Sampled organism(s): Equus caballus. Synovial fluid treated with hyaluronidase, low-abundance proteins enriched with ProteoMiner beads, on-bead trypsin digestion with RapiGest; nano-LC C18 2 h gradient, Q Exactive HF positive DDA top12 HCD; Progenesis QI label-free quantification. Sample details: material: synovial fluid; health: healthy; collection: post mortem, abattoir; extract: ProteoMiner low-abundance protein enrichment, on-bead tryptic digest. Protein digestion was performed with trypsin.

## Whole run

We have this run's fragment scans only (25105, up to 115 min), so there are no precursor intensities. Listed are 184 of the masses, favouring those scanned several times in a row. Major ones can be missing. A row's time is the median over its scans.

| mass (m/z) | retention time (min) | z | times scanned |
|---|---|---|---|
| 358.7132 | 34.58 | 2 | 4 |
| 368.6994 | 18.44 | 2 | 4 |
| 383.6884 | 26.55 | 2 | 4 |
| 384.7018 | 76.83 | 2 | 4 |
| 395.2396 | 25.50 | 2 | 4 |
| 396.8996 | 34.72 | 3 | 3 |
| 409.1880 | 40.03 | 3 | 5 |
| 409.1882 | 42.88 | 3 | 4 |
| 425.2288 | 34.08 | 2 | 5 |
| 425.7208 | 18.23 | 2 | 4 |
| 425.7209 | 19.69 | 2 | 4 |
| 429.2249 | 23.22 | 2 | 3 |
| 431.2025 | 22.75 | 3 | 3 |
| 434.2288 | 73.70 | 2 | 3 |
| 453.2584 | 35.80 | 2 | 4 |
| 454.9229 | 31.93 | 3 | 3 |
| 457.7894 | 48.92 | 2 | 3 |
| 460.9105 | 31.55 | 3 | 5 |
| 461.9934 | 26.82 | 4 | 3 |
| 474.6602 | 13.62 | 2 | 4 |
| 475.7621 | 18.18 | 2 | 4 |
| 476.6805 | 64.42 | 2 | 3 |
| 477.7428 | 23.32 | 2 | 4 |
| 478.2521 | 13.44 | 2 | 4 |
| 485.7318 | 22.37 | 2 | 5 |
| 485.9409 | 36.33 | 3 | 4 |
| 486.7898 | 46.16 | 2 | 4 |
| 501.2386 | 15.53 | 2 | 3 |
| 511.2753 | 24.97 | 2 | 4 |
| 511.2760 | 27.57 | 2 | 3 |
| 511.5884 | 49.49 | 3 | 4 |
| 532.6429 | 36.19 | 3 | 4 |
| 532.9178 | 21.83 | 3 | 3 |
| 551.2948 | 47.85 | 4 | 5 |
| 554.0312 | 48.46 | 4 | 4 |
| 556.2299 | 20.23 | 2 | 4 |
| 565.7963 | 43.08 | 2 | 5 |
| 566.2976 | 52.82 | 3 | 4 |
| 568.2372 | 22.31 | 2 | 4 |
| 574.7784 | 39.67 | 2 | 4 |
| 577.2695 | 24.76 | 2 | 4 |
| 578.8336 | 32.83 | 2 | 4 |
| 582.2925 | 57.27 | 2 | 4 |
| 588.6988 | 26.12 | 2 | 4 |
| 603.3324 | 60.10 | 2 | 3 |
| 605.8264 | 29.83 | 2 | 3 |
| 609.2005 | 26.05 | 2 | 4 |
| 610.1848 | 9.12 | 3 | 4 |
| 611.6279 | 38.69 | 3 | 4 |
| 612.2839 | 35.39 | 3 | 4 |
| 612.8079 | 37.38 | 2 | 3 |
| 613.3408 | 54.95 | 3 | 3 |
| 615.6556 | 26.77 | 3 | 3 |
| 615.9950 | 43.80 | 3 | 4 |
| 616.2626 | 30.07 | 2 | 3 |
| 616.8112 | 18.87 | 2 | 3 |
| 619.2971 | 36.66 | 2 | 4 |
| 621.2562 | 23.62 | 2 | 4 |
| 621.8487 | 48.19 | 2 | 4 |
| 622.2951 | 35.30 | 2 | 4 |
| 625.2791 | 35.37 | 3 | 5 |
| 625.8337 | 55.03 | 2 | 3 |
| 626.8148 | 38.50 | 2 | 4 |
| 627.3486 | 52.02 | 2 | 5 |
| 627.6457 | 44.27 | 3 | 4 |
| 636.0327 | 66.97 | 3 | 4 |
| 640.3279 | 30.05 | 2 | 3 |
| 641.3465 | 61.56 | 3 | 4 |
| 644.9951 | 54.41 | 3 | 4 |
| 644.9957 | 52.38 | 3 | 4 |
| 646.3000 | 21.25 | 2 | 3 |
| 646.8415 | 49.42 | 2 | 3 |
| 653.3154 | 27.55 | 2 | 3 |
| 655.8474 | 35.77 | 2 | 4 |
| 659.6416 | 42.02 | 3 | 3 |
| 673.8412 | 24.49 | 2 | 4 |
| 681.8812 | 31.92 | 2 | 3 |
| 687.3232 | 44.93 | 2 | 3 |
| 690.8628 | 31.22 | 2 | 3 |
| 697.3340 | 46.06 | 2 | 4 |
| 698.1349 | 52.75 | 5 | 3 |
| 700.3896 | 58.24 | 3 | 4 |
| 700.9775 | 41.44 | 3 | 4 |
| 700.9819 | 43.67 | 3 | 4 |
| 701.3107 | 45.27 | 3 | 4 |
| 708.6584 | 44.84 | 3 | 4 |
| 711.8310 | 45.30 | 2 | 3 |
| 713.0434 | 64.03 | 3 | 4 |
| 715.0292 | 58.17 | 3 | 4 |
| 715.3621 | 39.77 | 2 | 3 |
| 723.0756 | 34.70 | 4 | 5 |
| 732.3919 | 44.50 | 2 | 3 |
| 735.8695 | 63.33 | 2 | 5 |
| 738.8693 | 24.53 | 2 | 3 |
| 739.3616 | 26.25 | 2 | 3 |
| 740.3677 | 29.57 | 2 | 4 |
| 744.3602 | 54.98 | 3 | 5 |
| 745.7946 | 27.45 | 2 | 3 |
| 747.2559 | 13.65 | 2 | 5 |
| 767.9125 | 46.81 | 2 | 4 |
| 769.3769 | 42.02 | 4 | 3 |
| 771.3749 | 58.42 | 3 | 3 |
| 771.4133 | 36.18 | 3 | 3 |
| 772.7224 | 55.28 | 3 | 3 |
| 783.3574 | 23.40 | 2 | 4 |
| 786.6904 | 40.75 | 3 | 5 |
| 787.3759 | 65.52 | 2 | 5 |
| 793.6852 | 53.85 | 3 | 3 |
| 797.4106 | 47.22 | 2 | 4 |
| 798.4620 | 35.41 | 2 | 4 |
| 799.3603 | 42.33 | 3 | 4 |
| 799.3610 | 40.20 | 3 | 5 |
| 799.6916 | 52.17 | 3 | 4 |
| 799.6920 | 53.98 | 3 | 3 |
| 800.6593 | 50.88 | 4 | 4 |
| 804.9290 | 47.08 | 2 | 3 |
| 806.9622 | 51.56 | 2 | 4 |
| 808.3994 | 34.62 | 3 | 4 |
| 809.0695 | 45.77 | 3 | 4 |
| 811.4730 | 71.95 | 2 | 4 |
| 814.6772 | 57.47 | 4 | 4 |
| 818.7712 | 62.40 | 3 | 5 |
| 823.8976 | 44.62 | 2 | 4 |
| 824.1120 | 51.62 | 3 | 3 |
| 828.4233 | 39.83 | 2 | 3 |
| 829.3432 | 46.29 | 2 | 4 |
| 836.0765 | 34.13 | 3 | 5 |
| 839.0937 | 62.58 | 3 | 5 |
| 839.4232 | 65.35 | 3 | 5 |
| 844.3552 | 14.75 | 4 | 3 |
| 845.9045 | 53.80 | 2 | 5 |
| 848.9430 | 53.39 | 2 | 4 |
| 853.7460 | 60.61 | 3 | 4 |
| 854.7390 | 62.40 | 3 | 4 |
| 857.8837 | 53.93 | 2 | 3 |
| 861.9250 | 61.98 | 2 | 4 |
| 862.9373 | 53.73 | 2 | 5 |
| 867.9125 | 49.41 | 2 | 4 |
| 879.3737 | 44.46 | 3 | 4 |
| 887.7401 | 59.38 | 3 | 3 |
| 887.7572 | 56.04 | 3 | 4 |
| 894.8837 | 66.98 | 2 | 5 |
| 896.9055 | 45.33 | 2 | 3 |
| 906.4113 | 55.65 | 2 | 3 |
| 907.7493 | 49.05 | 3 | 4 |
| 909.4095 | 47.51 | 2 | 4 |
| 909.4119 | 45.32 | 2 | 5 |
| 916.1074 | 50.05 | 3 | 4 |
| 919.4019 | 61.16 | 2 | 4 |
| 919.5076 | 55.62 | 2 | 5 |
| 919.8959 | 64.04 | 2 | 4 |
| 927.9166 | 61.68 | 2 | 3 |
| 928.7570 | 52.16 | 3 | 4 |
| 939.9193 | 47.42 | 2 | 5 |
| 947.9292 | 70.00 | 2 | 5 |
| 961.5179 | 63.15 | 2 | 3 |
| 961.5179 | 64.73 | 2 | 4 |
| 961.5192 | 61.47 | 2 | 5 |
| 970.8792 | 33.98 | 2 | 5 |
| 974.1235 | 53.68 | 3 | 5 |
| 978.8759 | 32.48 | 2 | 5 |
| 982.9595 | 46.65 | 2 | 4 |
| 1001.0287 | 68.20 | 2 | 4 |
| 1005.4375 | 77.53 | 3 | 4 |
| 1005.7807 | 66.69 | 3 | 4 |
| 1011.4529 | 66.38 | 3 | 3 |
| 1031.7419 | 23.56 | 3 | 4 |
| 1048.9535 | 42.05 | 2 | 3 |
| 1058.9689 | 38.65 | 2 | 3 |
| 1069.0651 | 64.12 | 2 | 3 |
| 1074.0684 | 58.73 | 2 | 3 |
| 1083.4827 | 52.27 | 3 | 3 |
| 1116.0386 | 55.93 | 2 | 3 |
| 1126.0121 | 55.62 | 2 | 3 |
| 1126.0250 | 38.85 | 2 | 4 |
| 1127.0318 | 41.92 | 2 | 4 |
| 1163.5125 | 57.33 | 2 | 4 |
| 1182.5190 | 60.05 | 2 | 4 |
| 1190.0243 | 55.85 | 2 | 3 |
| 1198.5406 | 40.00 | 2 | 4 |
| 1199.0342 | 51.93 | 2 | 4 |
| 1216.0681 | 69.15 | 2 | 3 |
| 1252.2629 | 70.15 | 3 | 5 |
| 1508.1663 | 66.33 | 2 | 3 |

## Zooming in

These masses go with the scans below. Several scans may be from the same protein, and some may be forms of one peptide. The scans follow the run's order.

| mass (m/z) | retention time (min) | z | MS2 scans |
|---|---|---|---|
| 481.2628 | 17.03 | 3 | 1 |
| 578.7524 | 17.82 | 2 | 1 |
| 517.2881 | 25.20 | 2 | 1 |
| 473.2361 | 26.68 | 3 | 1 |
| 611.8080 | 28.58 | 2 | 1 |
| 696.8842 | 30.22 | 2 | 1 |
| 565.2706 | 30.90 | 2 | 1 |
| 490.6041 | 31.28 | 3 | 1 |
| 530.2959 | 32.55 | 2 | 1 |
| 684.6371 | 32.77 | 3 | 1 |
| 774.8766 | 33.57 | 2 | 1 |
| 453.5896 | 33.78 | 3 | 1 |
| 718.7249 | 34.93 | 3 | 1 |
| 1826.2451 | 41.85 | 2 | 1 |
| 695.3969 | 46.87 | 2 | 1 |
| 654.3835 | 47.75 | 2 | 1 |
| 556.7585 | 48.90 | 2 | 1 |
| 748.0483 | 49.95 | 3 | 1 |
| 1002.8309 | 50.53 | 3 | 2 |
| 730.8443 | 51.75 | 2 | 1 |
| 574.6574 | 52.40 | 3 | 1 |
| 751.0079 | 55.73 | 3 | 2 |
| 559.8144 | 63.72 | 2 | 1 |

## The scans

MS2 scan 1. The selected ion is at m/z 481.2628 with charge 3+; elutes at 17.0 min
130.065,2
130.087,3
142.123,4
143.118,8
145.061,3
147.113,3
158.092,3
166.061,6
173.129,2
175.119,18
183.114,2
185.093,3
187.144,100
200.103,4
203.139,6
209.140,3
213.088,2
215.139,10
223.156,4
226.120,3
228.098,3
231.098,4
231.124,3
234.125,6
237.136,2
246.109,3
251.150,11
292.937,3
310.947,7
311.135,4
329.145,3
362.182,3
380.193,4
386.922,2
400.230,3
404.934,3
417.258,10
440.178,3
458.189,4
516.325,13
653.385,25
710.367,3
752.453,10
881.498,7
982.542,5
Fragment matches: 175.119 -> y1; 417.258 -> y3; 516.325 -> y4; 653.385 -> y5; 752.453 -> y6; 881.498 -> y7; 982.542 -> y8; 215.139 -> b2; 158.092 -> y1-NH3; 400.230 -> y3-NH3; 187.144 -> a2; 145.061 -> int(SG); 209.140 -> int(VH-CO); 213.088 -> int(TE-H2O); 228.098 -> int(SGT-H2O); 231.098 -> int(TE); 237.136 -> int(VH); 246.109 -> int(SGT)
ID: TLSGTTEVHVNKR (prob. 99%)

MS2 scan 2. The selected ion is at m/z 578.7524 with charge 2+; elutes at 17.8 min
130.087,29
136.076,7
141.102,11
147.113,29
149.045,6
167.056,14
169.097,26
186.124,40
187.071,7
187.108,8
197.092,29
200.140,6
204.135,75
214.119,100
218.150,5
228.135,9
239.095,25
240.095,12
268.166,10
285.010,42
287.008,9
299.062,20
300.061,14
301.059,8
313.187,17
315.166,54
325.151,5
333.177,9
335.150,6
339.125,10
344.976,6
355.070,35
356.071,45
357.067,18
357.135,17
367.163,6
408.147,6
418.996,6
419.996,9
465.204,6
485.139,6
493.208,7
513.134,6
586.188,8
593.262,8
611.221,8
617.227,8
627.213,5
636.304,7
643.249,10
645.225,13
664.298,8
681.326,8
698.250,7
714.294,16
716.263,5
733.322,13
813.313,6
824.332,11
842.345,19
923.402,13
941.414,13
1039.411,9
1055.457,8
Fragment matches: none made
ID: unknown

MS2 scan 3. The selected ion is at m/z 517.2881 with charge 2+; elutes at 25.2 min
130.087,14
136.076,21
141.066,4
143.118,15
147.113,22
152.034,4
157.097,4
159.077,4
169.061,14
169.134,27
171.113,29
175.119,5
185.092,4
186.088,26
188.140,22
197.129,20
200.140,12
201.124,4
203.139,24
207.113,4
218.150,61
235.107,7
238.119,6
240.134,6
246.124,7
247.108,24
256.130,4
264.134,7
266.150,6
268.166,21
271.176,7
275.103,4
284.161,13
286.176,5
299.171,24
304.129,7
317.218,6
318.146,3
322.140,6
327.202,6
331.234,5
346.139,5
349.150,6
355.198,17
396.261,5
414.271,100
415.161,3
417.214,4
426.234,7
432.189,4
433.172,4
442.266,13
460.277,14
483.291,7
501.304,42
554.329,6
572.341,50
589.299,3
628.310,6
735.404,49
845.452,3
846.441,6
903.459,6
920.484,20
Fragment matches: 147.113 -> y1; 218.150 -> y2; 317.218 -> y3; 414.271 -> y4; 501.304 -> y5; 572.341 -> y6; 735.404 -> y7; 920.484 -> y9; 171.113 -> b2; 299.171 -> b3; 130.087 -> y1-NH3; 200.140 -> y2-H2O; 201.124 -> y2-NH3; 396.261 -> y4-H2O; 483.291 -> y5-H2O; 554.329 -> y6-H2O; 845.452 -> y8-H2O; 846.441 -> y8-NH3; 903.459 -> y9-NH3; 143.118 -> a2; 271.176 -> a3; 141.066 -> int(AS-H2O); 157.097 -> int(SP-CO); 159.077 -> int(AS); 169.134 -> int(PV-CO); 185.092 -> int(SP); 186.088 -> int(GQ); 197.129 -> int(PV); 207.113 -> int(YA-CO); 235.107 -> int(YA); 238.119 -> int(ASP-H2O); 256.130 -> int(ASP); 266.150 -> int(SPV-H2O); 268.166 -> int(PVA); 284.161 -> int(SPV); 304.129 -> int(YAS-H2O); 322.140 -> int(YAS); 349.150 -> int(GQY); 355.198 -> int(ASPV); 136.076 -> imm Y
ID: LGQYASPVAK (prob. 99%)

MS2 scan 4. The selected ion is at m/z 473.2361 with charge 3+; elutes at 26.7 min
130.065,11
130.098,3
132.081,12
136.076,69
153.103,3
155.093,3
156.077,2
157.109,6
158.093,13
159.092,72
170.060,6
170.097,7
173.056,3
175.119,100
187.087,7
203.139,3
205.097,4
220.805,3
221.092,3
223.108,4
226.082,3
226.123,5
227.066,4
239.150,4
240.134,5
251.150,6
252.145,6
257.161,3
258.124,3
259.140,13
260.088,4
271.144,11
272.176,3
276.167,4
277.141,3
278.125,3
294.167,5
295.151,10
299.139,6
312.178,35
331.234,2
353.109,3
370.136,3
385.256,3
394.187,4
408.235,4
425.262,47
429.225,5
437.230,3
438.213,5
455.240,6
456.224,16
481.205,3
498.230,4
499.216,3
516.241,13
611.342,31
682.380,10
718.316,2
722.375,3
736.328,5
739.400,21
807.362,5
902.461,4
Fragment matches: 175.119 -> y1; 312.178 -> y2; 425.262 -> y3; 611.342 -> y4; 682.380 -> y5; 739.400 -> y6; 902.461 -> y7; 257.161 -> b2; 516.241 -> b5; 736.328 -> b7; 807.362 -> b8; 157.109 -> y1-H2O; 158.093 -> y1-NH3; 294.167 -> y2-H2O; 295.151 -> y2-NH3; 408.235 -> y3-NH3; 722.375 -> y6-NH3; 239.150 -> b2-H2O; 240.134 -> b2-NH3; 498.230 -> b5-H2O; 499.216 -> b5-NH3; 718.316 -> b7-H2O; 173.056 -> int(DG); 221.092 -> int(YG); 251.150 -> int(LH); 258.124 -> int(AW); 260.088 -> int(DGS); 437.230 -> int(WLH); 136.076 -> imm Y; 159.092 -> imm W
ID: KQDGSYGAWLHR (prob. 99%)

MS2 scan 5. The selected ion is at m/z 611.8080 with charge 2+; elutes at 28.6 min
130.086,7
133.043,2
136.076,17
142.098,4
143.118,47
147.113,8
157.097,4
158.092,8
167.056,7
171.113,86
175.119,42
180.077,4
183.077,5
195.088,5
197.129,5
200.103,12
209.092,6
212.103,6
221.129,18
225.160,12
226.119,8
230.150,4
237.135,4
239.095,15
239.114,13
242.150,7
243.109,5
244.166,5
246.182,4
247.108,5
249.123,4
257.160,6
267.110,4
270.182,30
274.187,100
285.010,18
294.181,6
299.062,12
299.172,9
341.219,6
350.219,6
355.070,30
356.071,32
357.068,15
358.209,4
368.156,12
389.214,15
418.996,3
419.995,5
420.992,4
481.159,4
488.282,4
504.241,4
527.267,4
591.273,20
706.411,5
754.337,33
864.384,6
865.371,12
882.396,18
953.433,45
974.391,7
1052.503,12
Fragment matches: 175.119 -> y1; 274.187 -> y2; 389.214 -> y3; 504.241 -> y4; 591.273 -> y5; 754.337 -> y6; 882.396 -> y7; 953.433 -> y8; 1052.503 -> y9; 171.113 -> b2; 270.182 -> b3; 341.219 -> b4; 158.092 -> y1-NH3; 257.160 -> y2-NH3; 864.384 -> y7-H2O; 865.371 -> y7-NH3; 143.118 -> a2; 200.103 -> int(AQ); 242.150 -> int(AVA); 299.172 -> int(VAQ); 481.159 -> int(YSDD); 136.076 -> imm Y
ID: VAVAQYSDDVR (prob. 99%)

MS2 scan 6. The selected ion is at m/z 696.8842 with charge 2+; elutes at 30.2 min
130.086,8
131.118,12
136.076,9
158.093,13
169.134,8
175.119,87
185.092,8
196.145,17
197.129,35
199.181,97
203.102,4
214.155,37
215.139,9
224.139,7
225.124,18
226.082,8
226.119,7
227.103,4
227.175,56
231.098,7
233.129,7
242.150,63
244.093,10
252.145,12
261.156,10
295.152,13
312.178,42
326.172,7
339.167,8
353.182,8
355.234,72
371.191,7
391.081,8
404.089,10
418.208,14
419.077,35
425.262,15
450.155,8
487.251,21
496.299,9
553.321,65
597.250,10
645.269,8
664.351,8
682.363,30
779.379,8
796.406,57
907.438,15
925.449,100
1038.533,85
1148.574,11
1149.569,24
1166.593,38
Fragment matches: 175.119 -> y1; 312.178 -> y2; 425.262 -> y3; 496.299 -> y4; 553.321 -> y5; 682.363 -> y6; 796.406 -> y7; 925.449 -> y8; 1038.533 -> y9; 1166.593 -> y10; 227.175 -> b2; 355.234 -> b3; 158.093 -> y1-NH3; 295.152 -> y2-NH3; 664.351 -> y6-H2O; 779.379 -> y7-NH3; 907.438 -> y8-H2O; 1148.574 -> y10-H2O; 1149.569 -> y10-NH3; 199.181 -> a2; 214.155 -> int(LQ-CO); 226.082 -> int(EN-H2O); 242.150 -> int(LQ); 244.093 -> int(EN); 353.182 -> int(QIE-H2O); 371.191 -> int(QIE)
ID: ILQIENEGAIHR (prob. 99%)

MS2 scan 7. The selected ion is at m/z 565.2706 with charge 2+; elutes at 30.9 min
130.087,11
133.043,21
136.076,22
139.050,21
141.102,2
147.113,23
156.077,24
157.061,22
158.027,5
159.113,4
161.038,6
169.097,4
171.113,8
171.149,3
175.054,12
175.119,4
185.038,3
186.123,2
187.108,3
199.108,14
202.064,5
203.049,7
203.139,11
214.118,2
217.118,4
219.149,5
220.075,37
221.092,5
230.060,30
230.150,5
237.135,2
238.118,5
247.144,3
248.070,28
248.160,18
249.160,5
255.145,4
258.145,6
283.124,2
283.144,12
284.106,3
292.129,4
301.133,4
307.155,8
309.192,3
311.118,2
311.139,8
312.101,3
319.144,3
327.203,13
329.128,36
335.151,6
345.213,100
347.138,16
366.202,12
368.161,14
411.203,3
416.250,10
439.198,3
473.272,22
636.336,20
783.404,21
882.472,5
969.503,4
Fragment matches: 147.113 -> y1; 248.160 -> y2; 345.213 -> y3; 416.250 -> y4; 473.272 -> y5; 636.336 -> y6; 783.404 -> y7; 882.472 -> y8; 969.503 -> y9; 248.070 -> b2; 347.138 -> b3; 130.087 -> y1-NH3; 230.150 -> y2-H2O; 327.203 -> y3-H2O; 230.060 -> b2-H2O; 329.128 -> b3-H2O; 133.043 -> a1; 220.075 -> a2; 319.144 -> a3; 141.102 -> int(AP-CO); 159.113 -> int(SV-CO); 169.097 -> int(AP); 171.113 -> int(PT-CO); 187.108 -> int(SV); 199.108 -> int(PT); 219.149 -> int(VF-CO); 221.092 -> int(YG); 247.144 -> int(VF); 283.144 -> int(FY-CO); 292.129 -> int(YGA); 311.139 -> int(FY); 368.161 -> int(FYG); 439.198 -> int(FYGA); 136.076 -> imm Y
ID: C[Carbamidomethyl]SVFYGAPTK (prob. 99%)

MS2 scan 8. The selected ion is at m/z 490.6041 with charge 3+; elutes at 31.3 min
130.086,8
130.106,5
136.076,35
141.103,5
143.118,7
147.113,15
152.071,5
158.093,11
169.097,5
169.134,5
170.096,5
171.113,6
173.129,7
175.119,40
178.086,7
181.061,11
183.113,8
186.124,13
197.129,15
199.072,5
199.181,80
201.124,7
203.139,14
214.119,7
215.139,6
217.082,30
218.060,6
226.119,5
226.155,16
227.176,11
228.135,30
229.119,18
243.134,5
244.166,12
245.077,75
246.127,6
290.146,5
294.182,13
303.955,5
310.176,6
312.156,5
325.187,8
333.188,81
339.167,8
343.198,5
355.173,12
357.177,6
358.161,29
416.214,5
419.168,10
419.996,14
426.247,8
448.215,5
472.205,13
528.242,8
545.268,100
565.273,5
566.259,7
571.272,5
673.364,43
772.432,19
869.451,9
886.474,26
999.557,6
Fragment matches: 175.119 -> y1; 333.188 -> y3; 448.215 -> y4; 545.268 -> y5; 673.364 -> y6; 772.432 -> y7; 886.474 -> y8; 999.557 -> y9; 227.176 -> b2; 158.093 -> y1-NH3; 528.242 -> y5-NH3; 869.451 -> y8-NH3; 199.181 -> a2; 186.124 -> int(NV-CO); 201.124 -> int(ID-CO); 214.119 -> int(NV); 215.139 -> int(EL-CO); 217.082 -> int(DE-CO); 226.155 -> int(KP); 228.135 -> int(LN); 229.119 -> int(ID); 243.134 -> int(EL); 245.077 -> int(DE); 339.167 -> int(ELN-H2O); 357.177 -> int(ELN); 358.161 -> int(IDE); 472.205 -> int(DELN)
ID: IIDELNVKPDGTR (prob. 99%)

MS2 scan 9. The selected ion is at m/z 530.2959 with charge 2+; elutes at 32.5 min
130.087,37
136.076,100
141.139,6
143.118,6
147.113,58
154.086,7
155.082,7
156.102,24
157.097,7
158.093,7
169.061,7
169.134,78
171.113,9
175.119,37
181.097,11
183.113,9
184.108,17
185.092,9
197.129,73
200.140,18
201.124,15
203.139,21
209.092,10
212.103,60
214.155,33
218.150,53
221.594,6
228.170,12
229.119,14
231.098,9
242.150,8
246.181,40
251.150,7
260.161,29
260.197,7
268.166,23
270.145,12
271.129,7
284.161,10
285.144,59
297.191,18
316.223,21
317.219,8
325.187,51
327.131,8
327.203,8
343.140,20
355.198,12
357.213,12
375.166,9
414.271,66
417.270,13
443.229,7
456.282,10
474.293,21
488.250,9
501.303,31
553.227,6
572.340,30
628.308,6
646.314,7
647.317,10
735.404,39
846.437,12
Compared with scan 3, this peptide measures about 26.02 Da heavier. Recurring here: that scan's y1, y2, y3, y4, y5, y6 and y7. Shifted by that mass: that scan's b2 to 197.129, b3 to 325.187.
Fragment matches: 147.113 -> y1; 218.150 -> y2; 317.219 -> y3; 414.271 -> y4; 501.303 -> y5; 572.340 -> y6; 735.404 -> y7; 197.129 -> b2; 325.187 -> b3; 488.250 -> b4; 646.314 -> b6; 130.087 -> y1-NH3; 200.140 -> y2-H2O; 201.124 -> y2-NH3; 242.150 -> y5-H2O++; 846.437 -> y8-NH3; 628.308 -> b6-H2O; 169.134 -> a2; 297.191 -> a3; 143.118 -> int(VA-CO); 157.097 -> int(SP-CO); 171.113 -> int(VA); 185.092 -> int(SP); 268.166 -> int(PVA); 284.161 -> int(SPV); 355.198 -> int(ASPV); 136.076 -> imm Y
ID: [Delta:H(2)C(2)]-LGQYASPVAK (prob. 90%)

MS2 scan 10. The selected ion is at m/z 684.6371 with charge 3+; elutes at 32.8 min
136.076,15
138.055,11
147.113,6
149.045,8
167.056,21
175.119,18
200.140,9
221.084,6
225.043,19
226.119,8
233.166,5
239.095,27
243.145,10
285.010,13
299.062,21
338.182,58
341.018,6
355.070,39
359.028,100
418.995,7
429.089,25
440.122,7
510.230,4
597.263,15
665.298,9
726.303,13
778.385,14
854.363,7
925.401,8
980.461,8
Fragment matches: 175.119 -> y1; 338.182 -> y2; 510.230 -> y4; 597.263 -> y5; 726.303 -> y6; 854.363 -> y7; 925.401 -> y8; 665.298 -> b6; 778.385 -> b7; 980.461 -> b9; 200.140 -> a2; 136.076 -> imm Y
ID: NIAHDNLMAM[Oxidation]AQESGDYR (prob. 90%); else NIAHDNLM[Oxidation]AMAQESGDYR (prob. 5%)
Same sequence; the site is what is uncertain.

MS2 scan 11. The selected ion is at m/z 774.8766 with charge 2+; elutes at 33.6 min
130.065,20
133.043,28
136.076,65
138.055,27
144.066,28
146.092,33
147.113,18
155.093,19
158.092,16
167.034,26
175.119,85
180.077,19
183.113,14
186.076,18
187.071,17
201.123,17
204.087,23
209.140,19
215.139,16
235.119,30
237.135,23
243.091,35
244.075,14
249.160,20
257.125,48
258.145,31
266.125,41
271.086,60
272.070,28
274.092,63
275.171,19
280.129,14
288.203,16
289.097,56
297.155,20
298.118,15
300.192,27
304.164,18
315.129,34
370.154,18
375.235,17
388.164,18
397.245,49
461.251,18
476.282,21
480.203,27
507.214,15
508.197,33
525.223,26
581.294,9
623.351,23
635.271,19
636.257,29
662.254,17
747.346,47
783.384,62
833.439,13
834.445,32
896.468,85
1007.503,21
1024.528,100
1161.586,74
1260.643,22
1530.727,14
Fragment matches: 175.119 -> y1; 288.203 -> y2; 375.235 -> y3; 476.282 -> y4; 623.351 -> y5; 783.384 -> y6; 896.468 -> y7; 1024.528 -> y8; 1161.586 -> y9; 581.294 -> y9++; 1260.643 -> y10; 289.097 -> b2; 388.164 -> b3; 525.223 -> b4; 158.092 -> y1-NH3; 1007.503 -> y8-NH3; 271.086 -> b2-H2O; 272.070 -> b2-NH3; 370.154 -> b3-H2O; 507.214 -> b4-H2O; 508.197 -> b4-NH3; 635.271 -> b5-H2O; 636.257 -> b5-NH3; 183.113 -> int(SL-H2O); 201.123 -> int(SL); 209.140 -> int(VH-CO); 237.135 -> int(VH); 266.125 -> int(HQ); 133.043 -> imm C(cam)
ID: QC[Carbamidomethyl]VHQLC[Carbamidomethyl]FTSLR (prob. 99%)

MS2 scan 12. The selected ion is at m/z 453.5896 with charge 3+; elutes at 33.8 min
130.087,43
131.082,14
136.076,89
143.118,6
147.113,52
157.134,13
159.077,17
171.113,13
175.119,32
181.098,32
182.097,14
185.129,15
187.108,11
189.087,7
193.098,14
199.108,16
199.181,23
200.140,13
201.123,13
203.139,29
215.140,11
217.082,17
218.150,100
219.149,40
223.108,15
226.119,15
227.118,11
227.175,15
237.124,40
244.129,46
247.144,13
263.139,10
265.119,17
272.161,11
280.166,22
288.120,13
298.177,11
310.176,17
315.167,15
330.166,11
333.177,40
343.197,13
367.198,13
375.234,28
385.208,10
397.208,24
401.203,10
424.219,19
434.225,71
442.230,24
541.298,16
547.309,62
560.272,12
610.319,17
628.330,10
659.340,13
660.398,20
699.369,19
Fragment matches: 147.113 -> y1; 218.150 -> y2; 333.177 -> y3; 434.225 -> y4; 547.309 -> y5; 660.398 -> y6; 244.129 -> b2; 442.230 -> b4; 541.298 -> b5; 628.330 -> b6; 699.369 -> b7; 130.087 -> y1-NH3; 200.140 -> y2-H2O; 201.123 -> y2-NH3; 315.167 -> y3-H2O; 226.119 -> b2-H2O; 424.219 -> b4-H2O; 610.319 -> b6-H2O; 131.082 -> int(SA-CO); 157.134 -> int(AL-CO); 159.077 -> int(SA); 171.113 -> int(PT-CO); 181.098 -> int(PT-H2O); 185.129 -> int(AL); 187.108 -> int(VS); 189.087 -> int(TD-CO); 199.108 -> int(PT); 199.181 -> int(LI-CO); 215.140 -> int(IT); 217.082 -> int(TD); 227.175 -> int(LI); 272.161 -> int(SAL); 280.166 -> int(PTV-H2O); 288.120 -> int(TDA); 298.177 -> int(PTV); 330.166 -> int(ITD); 385.208 -> int(PTVS); 401.203 -> int(ITDA)
ID: KDPTVSALITDAK (prob. 99%)

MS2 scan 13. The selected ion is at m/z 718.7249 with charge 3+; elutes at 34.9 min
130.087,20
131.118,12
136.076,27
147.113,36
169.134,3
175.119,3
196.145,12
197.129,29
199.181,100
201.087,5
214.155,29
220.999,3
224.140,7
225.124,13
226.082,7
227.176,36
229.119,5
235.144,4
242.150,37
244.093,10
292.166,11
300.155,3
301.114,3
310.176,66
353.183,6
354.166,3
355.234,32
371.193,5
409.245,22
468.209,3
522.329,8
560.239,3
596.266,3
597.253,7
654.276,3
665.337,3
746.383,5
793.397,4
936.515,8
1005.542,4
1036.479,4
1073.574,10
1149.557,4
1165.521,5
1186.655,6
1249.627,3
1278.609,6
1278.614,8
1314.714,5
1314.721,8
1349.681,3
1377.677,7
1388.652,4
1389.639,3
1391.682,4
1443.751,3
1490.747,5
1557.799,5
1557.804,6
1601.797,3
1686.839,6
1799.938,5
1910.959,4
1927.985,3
Compared with scan 6, the neutral mass is about 761.40 Da heavier. Shared peaks include scan 6's b2 and b3. Moved by the same mass: scan 6's y1 to 936.515 (y7 here), y2 to 1073.574 (y8 here), y3 to 1186.655 (y9 here), y5 to 1314.714 (y11 here), y6 to 1443.751 (y12 here).
Fragment matches: 147.113 -> y1; 310.176 -> y2; 409.245 -> y3; 522.329 -> y4; 936.515 -> y7; 1073.574 -> y8; 1186.655 -> y9; 1314.714 -> y11; 1443.751 -> y12; 1557.804 -> y13; 1686.839 -> y14; 1799.938 -> y15; 1927.985 -> y16; 227.176 -> b2; 355.234 -> b3; 130.087 -> y1-NH3; 292.166 -> y2-H2O; 1910.959 -> y16-NH3; 199.181 -> a2; 214.155 -> int(LQ-CO); 226.082 -> int(EN-H2O); 242.150 -> int(LQ); 244.093 -> int(EN); 301.114 -> int(NEG); 353.183 -> int(QIE-H2O); 371.193 -> int(QIE); 136.076 -> imm Y
ID: ILQIENEGAIHREEIVYK (prob. 99%)

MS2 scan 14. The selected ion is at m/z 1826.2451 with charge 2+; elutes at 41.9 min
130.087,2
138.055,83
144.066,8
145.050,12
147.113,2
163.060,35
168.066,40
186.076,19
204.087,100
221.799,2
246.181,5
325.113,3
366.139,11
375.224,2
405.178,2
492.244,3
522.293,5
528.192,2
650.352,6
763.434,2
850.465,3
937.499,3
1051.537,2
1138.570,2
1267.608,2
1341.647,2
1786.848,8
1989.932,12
Fragment matches: 147.113 -> y1; 246.181 -> y2; 375.224 -> y3; 522.293 -> y4; 650.352 -> y5; 763.434 -> y6; 850.465 -> y7; 937.499 -> y8; 1051.537 -> y9; 1138.570 -> y10; 1267.608 -> y11; 130.087 -> y1-NH3; 138.055 -> HexNAc fragment; 144.066 -> HexNAc fragment; 168.066 -> HexNAc-2H2O; 186.076 -> HexNAc-H2O; 204.087 -> HexNAc; 366.139 -> HexHexNAc; 528.192 -> Hex2HexNAc; 1786.848 -> Y0; 1989.932 -> Y1; 405.178 -> int(QFE)
ID: FSDGLESN[Glycan:HexNAc2Hex9]SSIQFEVK (prob. 90%)

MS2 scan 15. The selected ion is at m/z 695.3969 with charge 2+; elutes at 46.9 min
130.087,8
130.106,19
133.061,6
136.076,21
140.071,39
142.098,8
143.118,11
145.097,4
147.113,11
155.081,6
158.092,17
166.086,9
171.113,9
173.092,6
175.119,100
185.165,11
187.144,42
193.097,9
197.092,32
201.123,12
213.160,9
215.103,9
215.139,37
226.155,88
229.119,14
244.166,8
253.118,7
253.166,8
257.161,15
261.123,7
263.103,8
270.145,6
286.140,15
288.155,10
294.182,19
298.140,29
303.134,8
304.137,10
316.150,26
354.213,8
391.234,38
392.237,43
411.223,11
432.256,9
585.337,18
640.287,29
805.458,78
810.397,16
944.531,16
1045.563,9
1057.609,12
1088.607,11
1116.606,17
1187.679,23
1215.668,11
Fragment matches: 175.119 -> y1; 805.458 -> y7; 201.123 -> b2; 316.150 -> b3; 585.337 -> b5; 1116.606 -> b10; 1215.668 -> b11; 158.092 -> y1-NH3; 257.161 -> y2-NH3; 354.213 -> y3-NH3; 944.531 -> y8-NH3; 1057.609 -> y9-NH3; 298.140 -> b3-H2O; 411.223 -> b4-H2O; 288.155 -> a3; 1088.607 -> a10; 1187.679 -> a11; 136.076 -> imm Y
ID: VTDLRYGTIPVR (prob. 90%)

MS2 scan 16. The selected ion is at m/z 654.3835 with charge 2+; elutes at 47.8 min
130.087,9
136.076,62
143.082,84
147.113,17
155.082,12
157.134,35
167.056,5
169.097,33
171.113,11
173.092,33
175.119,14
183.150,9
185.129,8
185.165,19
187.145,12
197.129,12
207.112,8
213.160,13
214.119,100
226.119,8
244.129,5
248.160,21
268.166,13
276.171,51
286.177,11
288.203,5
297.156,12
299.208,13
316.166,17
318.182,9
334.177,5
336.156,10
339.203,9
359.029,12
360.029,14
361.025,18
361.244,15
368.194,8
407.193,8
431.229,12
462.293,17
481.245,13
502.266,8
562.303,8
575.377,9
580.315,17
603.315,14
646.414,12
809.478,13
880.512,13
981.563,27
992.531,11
Fragment matches: 147.113 -> y1; 248.160 -> y2; 361.244 -> y3; 462.293 -> y4; 575.377 -> y5; 646.414 -> y6; 809.478 -> y7; 880.512 -> y8; 981.563 -> y9; 143.082 -> b2; 214.119 -> b3; 130.087 -> y1-NH3; 155.082 -> int(TA-H2O); 157.134 -> int(AI-CO); 173.092 -> int(TA); 185.129 -> int(AI); 268.166 -> int(AIT-H2O); 286.177 -> int(AIT); 336.156 -> int(TAY); 407.193 -> int(TAYA); 136.076 -> imm Y
ID: AAAITAYALTLTK (prob. 99%)

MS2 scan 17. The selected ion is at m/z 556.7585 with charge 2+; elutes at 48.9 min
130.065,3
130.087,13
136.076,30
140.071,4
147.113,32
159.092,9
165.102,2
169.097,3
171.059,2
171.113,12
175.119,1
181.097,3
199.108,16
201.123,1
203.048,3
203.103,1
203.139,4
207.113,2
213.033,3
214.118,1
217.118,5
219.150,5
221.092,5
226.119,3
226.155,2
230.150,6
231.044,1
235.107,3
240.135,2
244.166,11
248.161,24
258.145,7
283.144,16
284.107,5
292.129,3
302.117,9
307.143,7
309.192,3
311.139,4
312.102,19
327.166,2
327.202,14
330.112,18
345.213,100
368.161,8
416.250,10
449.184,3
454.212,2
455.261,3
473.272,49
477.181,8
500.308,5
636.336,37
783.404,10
Compared with scan 7, this peptide measures about 17.02 Da lighter. Recurring here: scan 7's y1, y2, y3, y4, y5, y6 and y7. Shifted by that mass: that scan's b2 to 231.044, b3 to 330.112.
Fragment matches: 147.113 -> y1; 248.161 -> y2; 345.213 -> y3; 416.250 -> y4; 473.272 -> y5; 636.336 -> y6; 783.404 -> y7; 231.044 -> b2; 330.112 -> b3; 477.181 -> b4; 130.087 -> y1-NH3; 230.150 -> y2-H2O; 327.202 -> y3-H2O; 455.261 -> y5-H2O; 213.033 -> b2-H2O; 312.102 -> b3-H2O; 203.048 -> a2; 302.117 -> a3; 449.184 -> a4; 169.097 -> int(AP); 171.113 -> int(PT-CO); 181.097 -> int(PT-H2O); 199.108 -> int(PT); 221.092 -> int(YG); 226.119 -> int(GAP); 283.144 -> int(FY-CO); 292.129 -> int(YGA); 311.139 -> int(FY); 327.166 -> int(GAPT); 368.161 -> int(FYG); 136.076 -> imm Y
ID: C[Pyro-carbamidomethyl]SVFYGAPTK (prob. 75%)

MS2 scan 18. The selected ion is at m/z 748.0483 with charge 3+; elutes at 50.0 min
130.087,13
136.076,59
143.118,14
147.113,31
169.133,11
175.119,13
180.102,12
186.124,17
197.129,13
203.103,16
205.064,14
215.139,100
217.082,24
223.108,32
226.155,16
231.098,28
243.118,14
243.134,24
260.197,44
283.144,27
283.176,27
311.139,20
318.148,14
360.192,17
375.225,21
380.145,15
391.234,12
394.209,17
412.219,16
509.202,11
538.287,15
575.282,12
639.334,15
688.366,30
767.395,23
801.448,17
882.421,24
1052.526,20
Fragment matches: 147.113 -> y1; 260.197 -> y2; 375.225 -> y3; 538.287 -> y4; 639.334 -> y5; 767.395 -> y7; 882.421 -> y8; 1052.526 -> y10; 243.134 -> b2; 130.087 -> y1-NH3; 215.139 -> a2; 186.124 -> int(GK); 205.064 -> int(M[Oxidation]G); 283.176 -> int(PGK); 318.148 -> int(IM[Oxidation]G); 380.145 -> int(TYD); 412.219 -> int(EPGK); 575.282 -> int(PGKEY); 688.366 -> int(PGKEYL); 136.076 -> imm Y
ID: LEPGKEYLIM[Oxidation]GLDGATYDLK (prob. 90%)

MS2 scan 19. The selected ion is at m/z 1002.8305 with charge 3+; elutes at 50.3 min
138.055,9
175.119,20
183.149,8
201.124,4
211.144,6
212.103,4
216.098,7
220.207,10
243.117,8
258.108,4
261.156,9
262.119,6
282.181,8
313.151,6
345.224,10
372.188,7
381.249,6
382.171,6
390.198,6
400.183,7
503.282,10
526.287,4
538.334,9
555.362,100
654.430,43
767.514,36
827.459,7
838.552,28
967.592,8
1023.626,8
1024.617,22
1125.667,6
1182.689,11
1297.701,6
Fragment matches: 175.119 -> y1; 345.224 -> y3; 555.362 -> y5; 654.430 -> y6; 767.514 -> y7; 838.552 -> y8; 967.592 -> y9; 1024.617 -> y10; 1125.667 -> y11; 1182.689 -> y12; 1297.701 -> y13; 201.124 -> b2; 538.334 -> y5-NH3; 183.149 -> int(PI-CO); 211.144 -> int(PI); 216.098 -> int(NT); 258.108 -> int(EQ); 262.119 -> int(NF); 282.181 -> int(PIA); 381.249 -> int(AIVP)
ID: LSSGSVSETQNFEQNTDGTGQ[Deamidated]AIVPIAVR (prob. 90%)

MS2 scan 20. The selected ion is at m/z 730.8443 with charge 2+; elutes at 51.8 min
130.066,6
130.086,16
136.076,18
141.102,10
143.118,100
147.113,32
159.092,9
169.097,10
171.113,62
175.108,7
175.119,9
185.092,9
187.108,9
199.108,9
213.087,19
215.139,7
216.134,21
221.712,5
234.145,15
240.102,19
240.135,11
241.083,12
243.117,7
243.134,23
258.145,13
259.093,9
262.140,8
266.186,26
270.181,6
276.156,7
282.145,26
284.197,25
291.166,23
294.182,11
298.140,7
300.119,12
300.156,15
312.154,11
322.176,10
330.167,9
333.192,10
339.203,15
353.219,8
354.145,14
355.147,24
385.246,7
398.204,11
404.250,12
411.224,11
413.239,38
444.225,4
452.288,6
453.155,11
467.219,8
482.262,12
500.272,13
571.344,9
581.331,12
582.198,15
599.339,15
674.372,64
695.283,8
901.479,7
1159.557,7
Fragment matches: 147.113 -> y1; 234.145 -> y2; 291.166 -> y3; 404.250 -> y4; 171.113 -> b2; 300.156 -> b3; 453.155 -> b4; 582.198 -> b5; 695.283 -> b6; 130.086 -> y1-NH3; 216.134 -> y2-H2O; 282.145 -> b3-H2O; 143.118 -> a2; 240.135 -> int(SLG-H2O); 258.145 -> int(SLG)
ID: GIEEELQFSLGSK + an aluminium ion in place of three protons (+23.958 Da) (site open) (prob. 90%)

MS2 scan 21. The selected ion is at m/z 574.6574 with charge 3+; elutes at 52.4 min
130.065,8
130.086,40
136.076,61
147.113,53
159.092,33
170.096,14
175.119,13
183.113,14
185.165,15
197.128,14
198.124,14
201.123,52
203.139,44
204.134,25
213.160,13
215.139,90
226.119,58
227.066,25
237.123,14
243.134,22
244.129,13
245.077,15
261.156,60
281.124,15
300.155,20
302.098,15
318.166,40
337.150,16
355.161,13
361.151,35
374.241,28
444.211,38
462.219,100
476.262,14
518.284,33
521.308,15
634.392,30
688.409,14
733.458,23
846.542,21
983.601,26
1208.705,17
Fragment matches: 147.113 -> y1; 204.134 -> y2; 261.156 -> y3; 374.241 -> y4; 521.308 -> y5; 634.392 -> y6; 733.458 -> y7; 846.542 -> y8; 983.601 -> y9; 1208.705 -> y11; 243.134 -> b2; 130.086 -> y1-NH3; 244.129 -> y3-NH3; 215.139 -> a2; 302.098 -> int(EDG); 476.262 -> int(PQHL); 688.409 -> int(PQHLVL)
ID: IEDGVPQHLVLFLGGK (prob. 99%)

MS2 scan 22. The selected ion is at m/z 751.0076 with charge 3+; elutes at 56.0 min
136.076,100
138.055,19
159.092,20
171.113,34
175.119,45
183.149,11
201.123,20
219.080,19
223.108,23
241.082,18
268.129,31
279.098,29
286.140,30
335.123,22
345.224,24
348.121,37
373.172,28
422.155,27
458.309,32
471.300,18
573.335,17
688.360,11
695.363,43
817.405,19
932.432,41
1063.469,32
Fragment matches: 175.119 -> y1; 345.224 -> y3; 458.309 -> y4; 573.335 -> y5; 688.360 -> y6; 817.405 -> y7; 932.432 -> y8; 1063.469 -> y9; 219.080 -> b2; 348.121 -> b3
ID: AM[Oxidation]ELLQEEDLMDEDDIAVR (prob. 99%)

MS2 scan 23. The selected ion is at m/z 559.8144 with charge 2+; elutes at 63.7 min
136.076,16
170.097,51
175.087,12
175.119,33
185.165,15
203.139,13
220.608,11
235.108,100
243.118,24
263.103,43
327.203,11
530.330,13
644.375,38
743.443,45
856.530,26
Fragment matches: 175.119 -> y1; 530.330 -> y4; 644.375 -> y5; 743.443 -> y6; 856.530 -> y7; 263.103 -> b2; 235.108 -> a2; 327.203 -> int(LVN)
ID: DFLVNLLER (prob. 99%)

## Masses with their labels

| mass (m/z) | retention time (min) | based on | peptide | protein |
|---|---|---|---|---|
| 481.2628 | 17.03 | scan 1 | TLSGTTEVHVNKR | COL6A3 |
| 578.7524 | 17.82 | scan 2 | unknown | - |
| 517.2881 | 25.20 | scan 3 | LGQYASPVAK | C4a anaphylatoxin (A0A9L0R7H5) |
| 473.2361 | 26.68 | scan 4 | KQDGSYGAWLHR | C4a anaphylatoxin (A0A9L0R7H5) |
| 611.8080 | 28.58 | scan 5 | VAVAQYSDDVR | COL6A3 |
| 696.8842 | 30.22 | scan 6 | ILQIENEGAIHR | C4a anaphylatoxin (A0A9L0R7H5) |
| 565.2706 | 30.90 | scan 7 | C[Carbamidomethyl]SVFYGAPTK | C4a anaphylatoxin (A0A9L0R7H5) |
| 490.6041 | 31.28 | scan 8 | IIDELNVKPDGTR | COL6A3 |
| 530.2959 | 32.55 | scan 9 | [Delta:H(2)C(2)]-LGQYASPVAK | C4a anaphylatoxin (A0A9L0R7H5) |
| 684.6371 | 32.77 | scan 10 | NIAHDNLMAM[Oxidation]AQESGDYR (site uncertain) | C4a anaphylatoxin (A0A9L0R7H5) |
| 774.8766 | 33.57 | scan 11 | QC[Carbamidomethyl]VHQLC[Carbamidomethyl]FTSLR | MFAP5 |
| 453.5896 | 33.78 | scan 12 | KDPTVSALITDAK | GSTO1 |
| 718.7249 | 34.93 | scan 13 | ILQIENEGAIHREEIVYK | C4a anaphylatoxin (A0A9L0R7H5) |
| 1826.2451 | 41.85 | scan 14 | FSDGLESN[Glycan:HexNAc2Hex9]SSIQFEVK | C4a anaphylatoxin (A0A9L0R7H5) |
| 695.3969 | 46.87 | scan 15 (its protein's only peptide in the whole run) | VTDLRYGTIPVR | AADACL3 (rests on one peptide) |
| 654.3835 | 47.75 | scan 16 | AAAITAYALTLTK | C4a anaphylatoxin (A0A9L0R7H5) |
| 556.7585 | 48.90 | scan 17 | C[Pyro-carbamidomethyl]SVFYGAPTK (uncertain) | C4a anaphylatoxin (A0A9L0R7H5), if the peptide is right |
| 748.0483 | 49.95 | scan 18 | LEPGKEYLIM[Oxidation]GLDGATYDLK | C4a anaphylatoxin (A0A9L0R7H5) |
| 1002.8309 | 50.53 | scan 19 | LSSGSVSETQNFEQNTDGTGQ[Deamidated]AIVPIAVR | C4a anaphylatoxin (A0A9L0R7H5) |
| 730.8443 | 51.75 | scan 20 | GIEEELQFSLGSK with an aluminium ion in place of three protons (+23.958 Da); the site is not settled | C4a anaphylatoxin (A0A9L0R7H5) |
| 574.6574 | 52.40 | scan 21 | IEDGVPQHLVLFLGGK | COL6A3 |
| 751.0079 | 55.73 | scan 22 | AM[Oxidation]ELLQEEDLMDEDDIAVR | C4a anaphylatoxin (A0A9L0R7H5) |
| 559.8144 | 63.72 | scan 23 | DFLVNLLER | COL6A3 |

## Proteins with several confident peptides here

- Scans 1, 5, 8, 21 and 23: 5 peptides of Collagen alpha-3(VI) chain (COL6A3, A0A5F5PTP6). These scans cover residues 369-377, 732-744, 968-991 and 1642-1657 of its 3273 residues.
- Scans 3, 4, 6, 7, 9, 10, 13, 14, 16, 18, 19, 20 and 22: 12 peptides of C4a anaphylatoxin (LOC100059239, A0A9L0R7H5). These scans cover residues 219-234, 409-437, 691-700, 757-775, 930-947, 1061-1072, 1192-1204, 1211-1228, 1353-1365, 1566-1575 and 1677-1696 of its 1744 residues. Scan 17 may belong here too.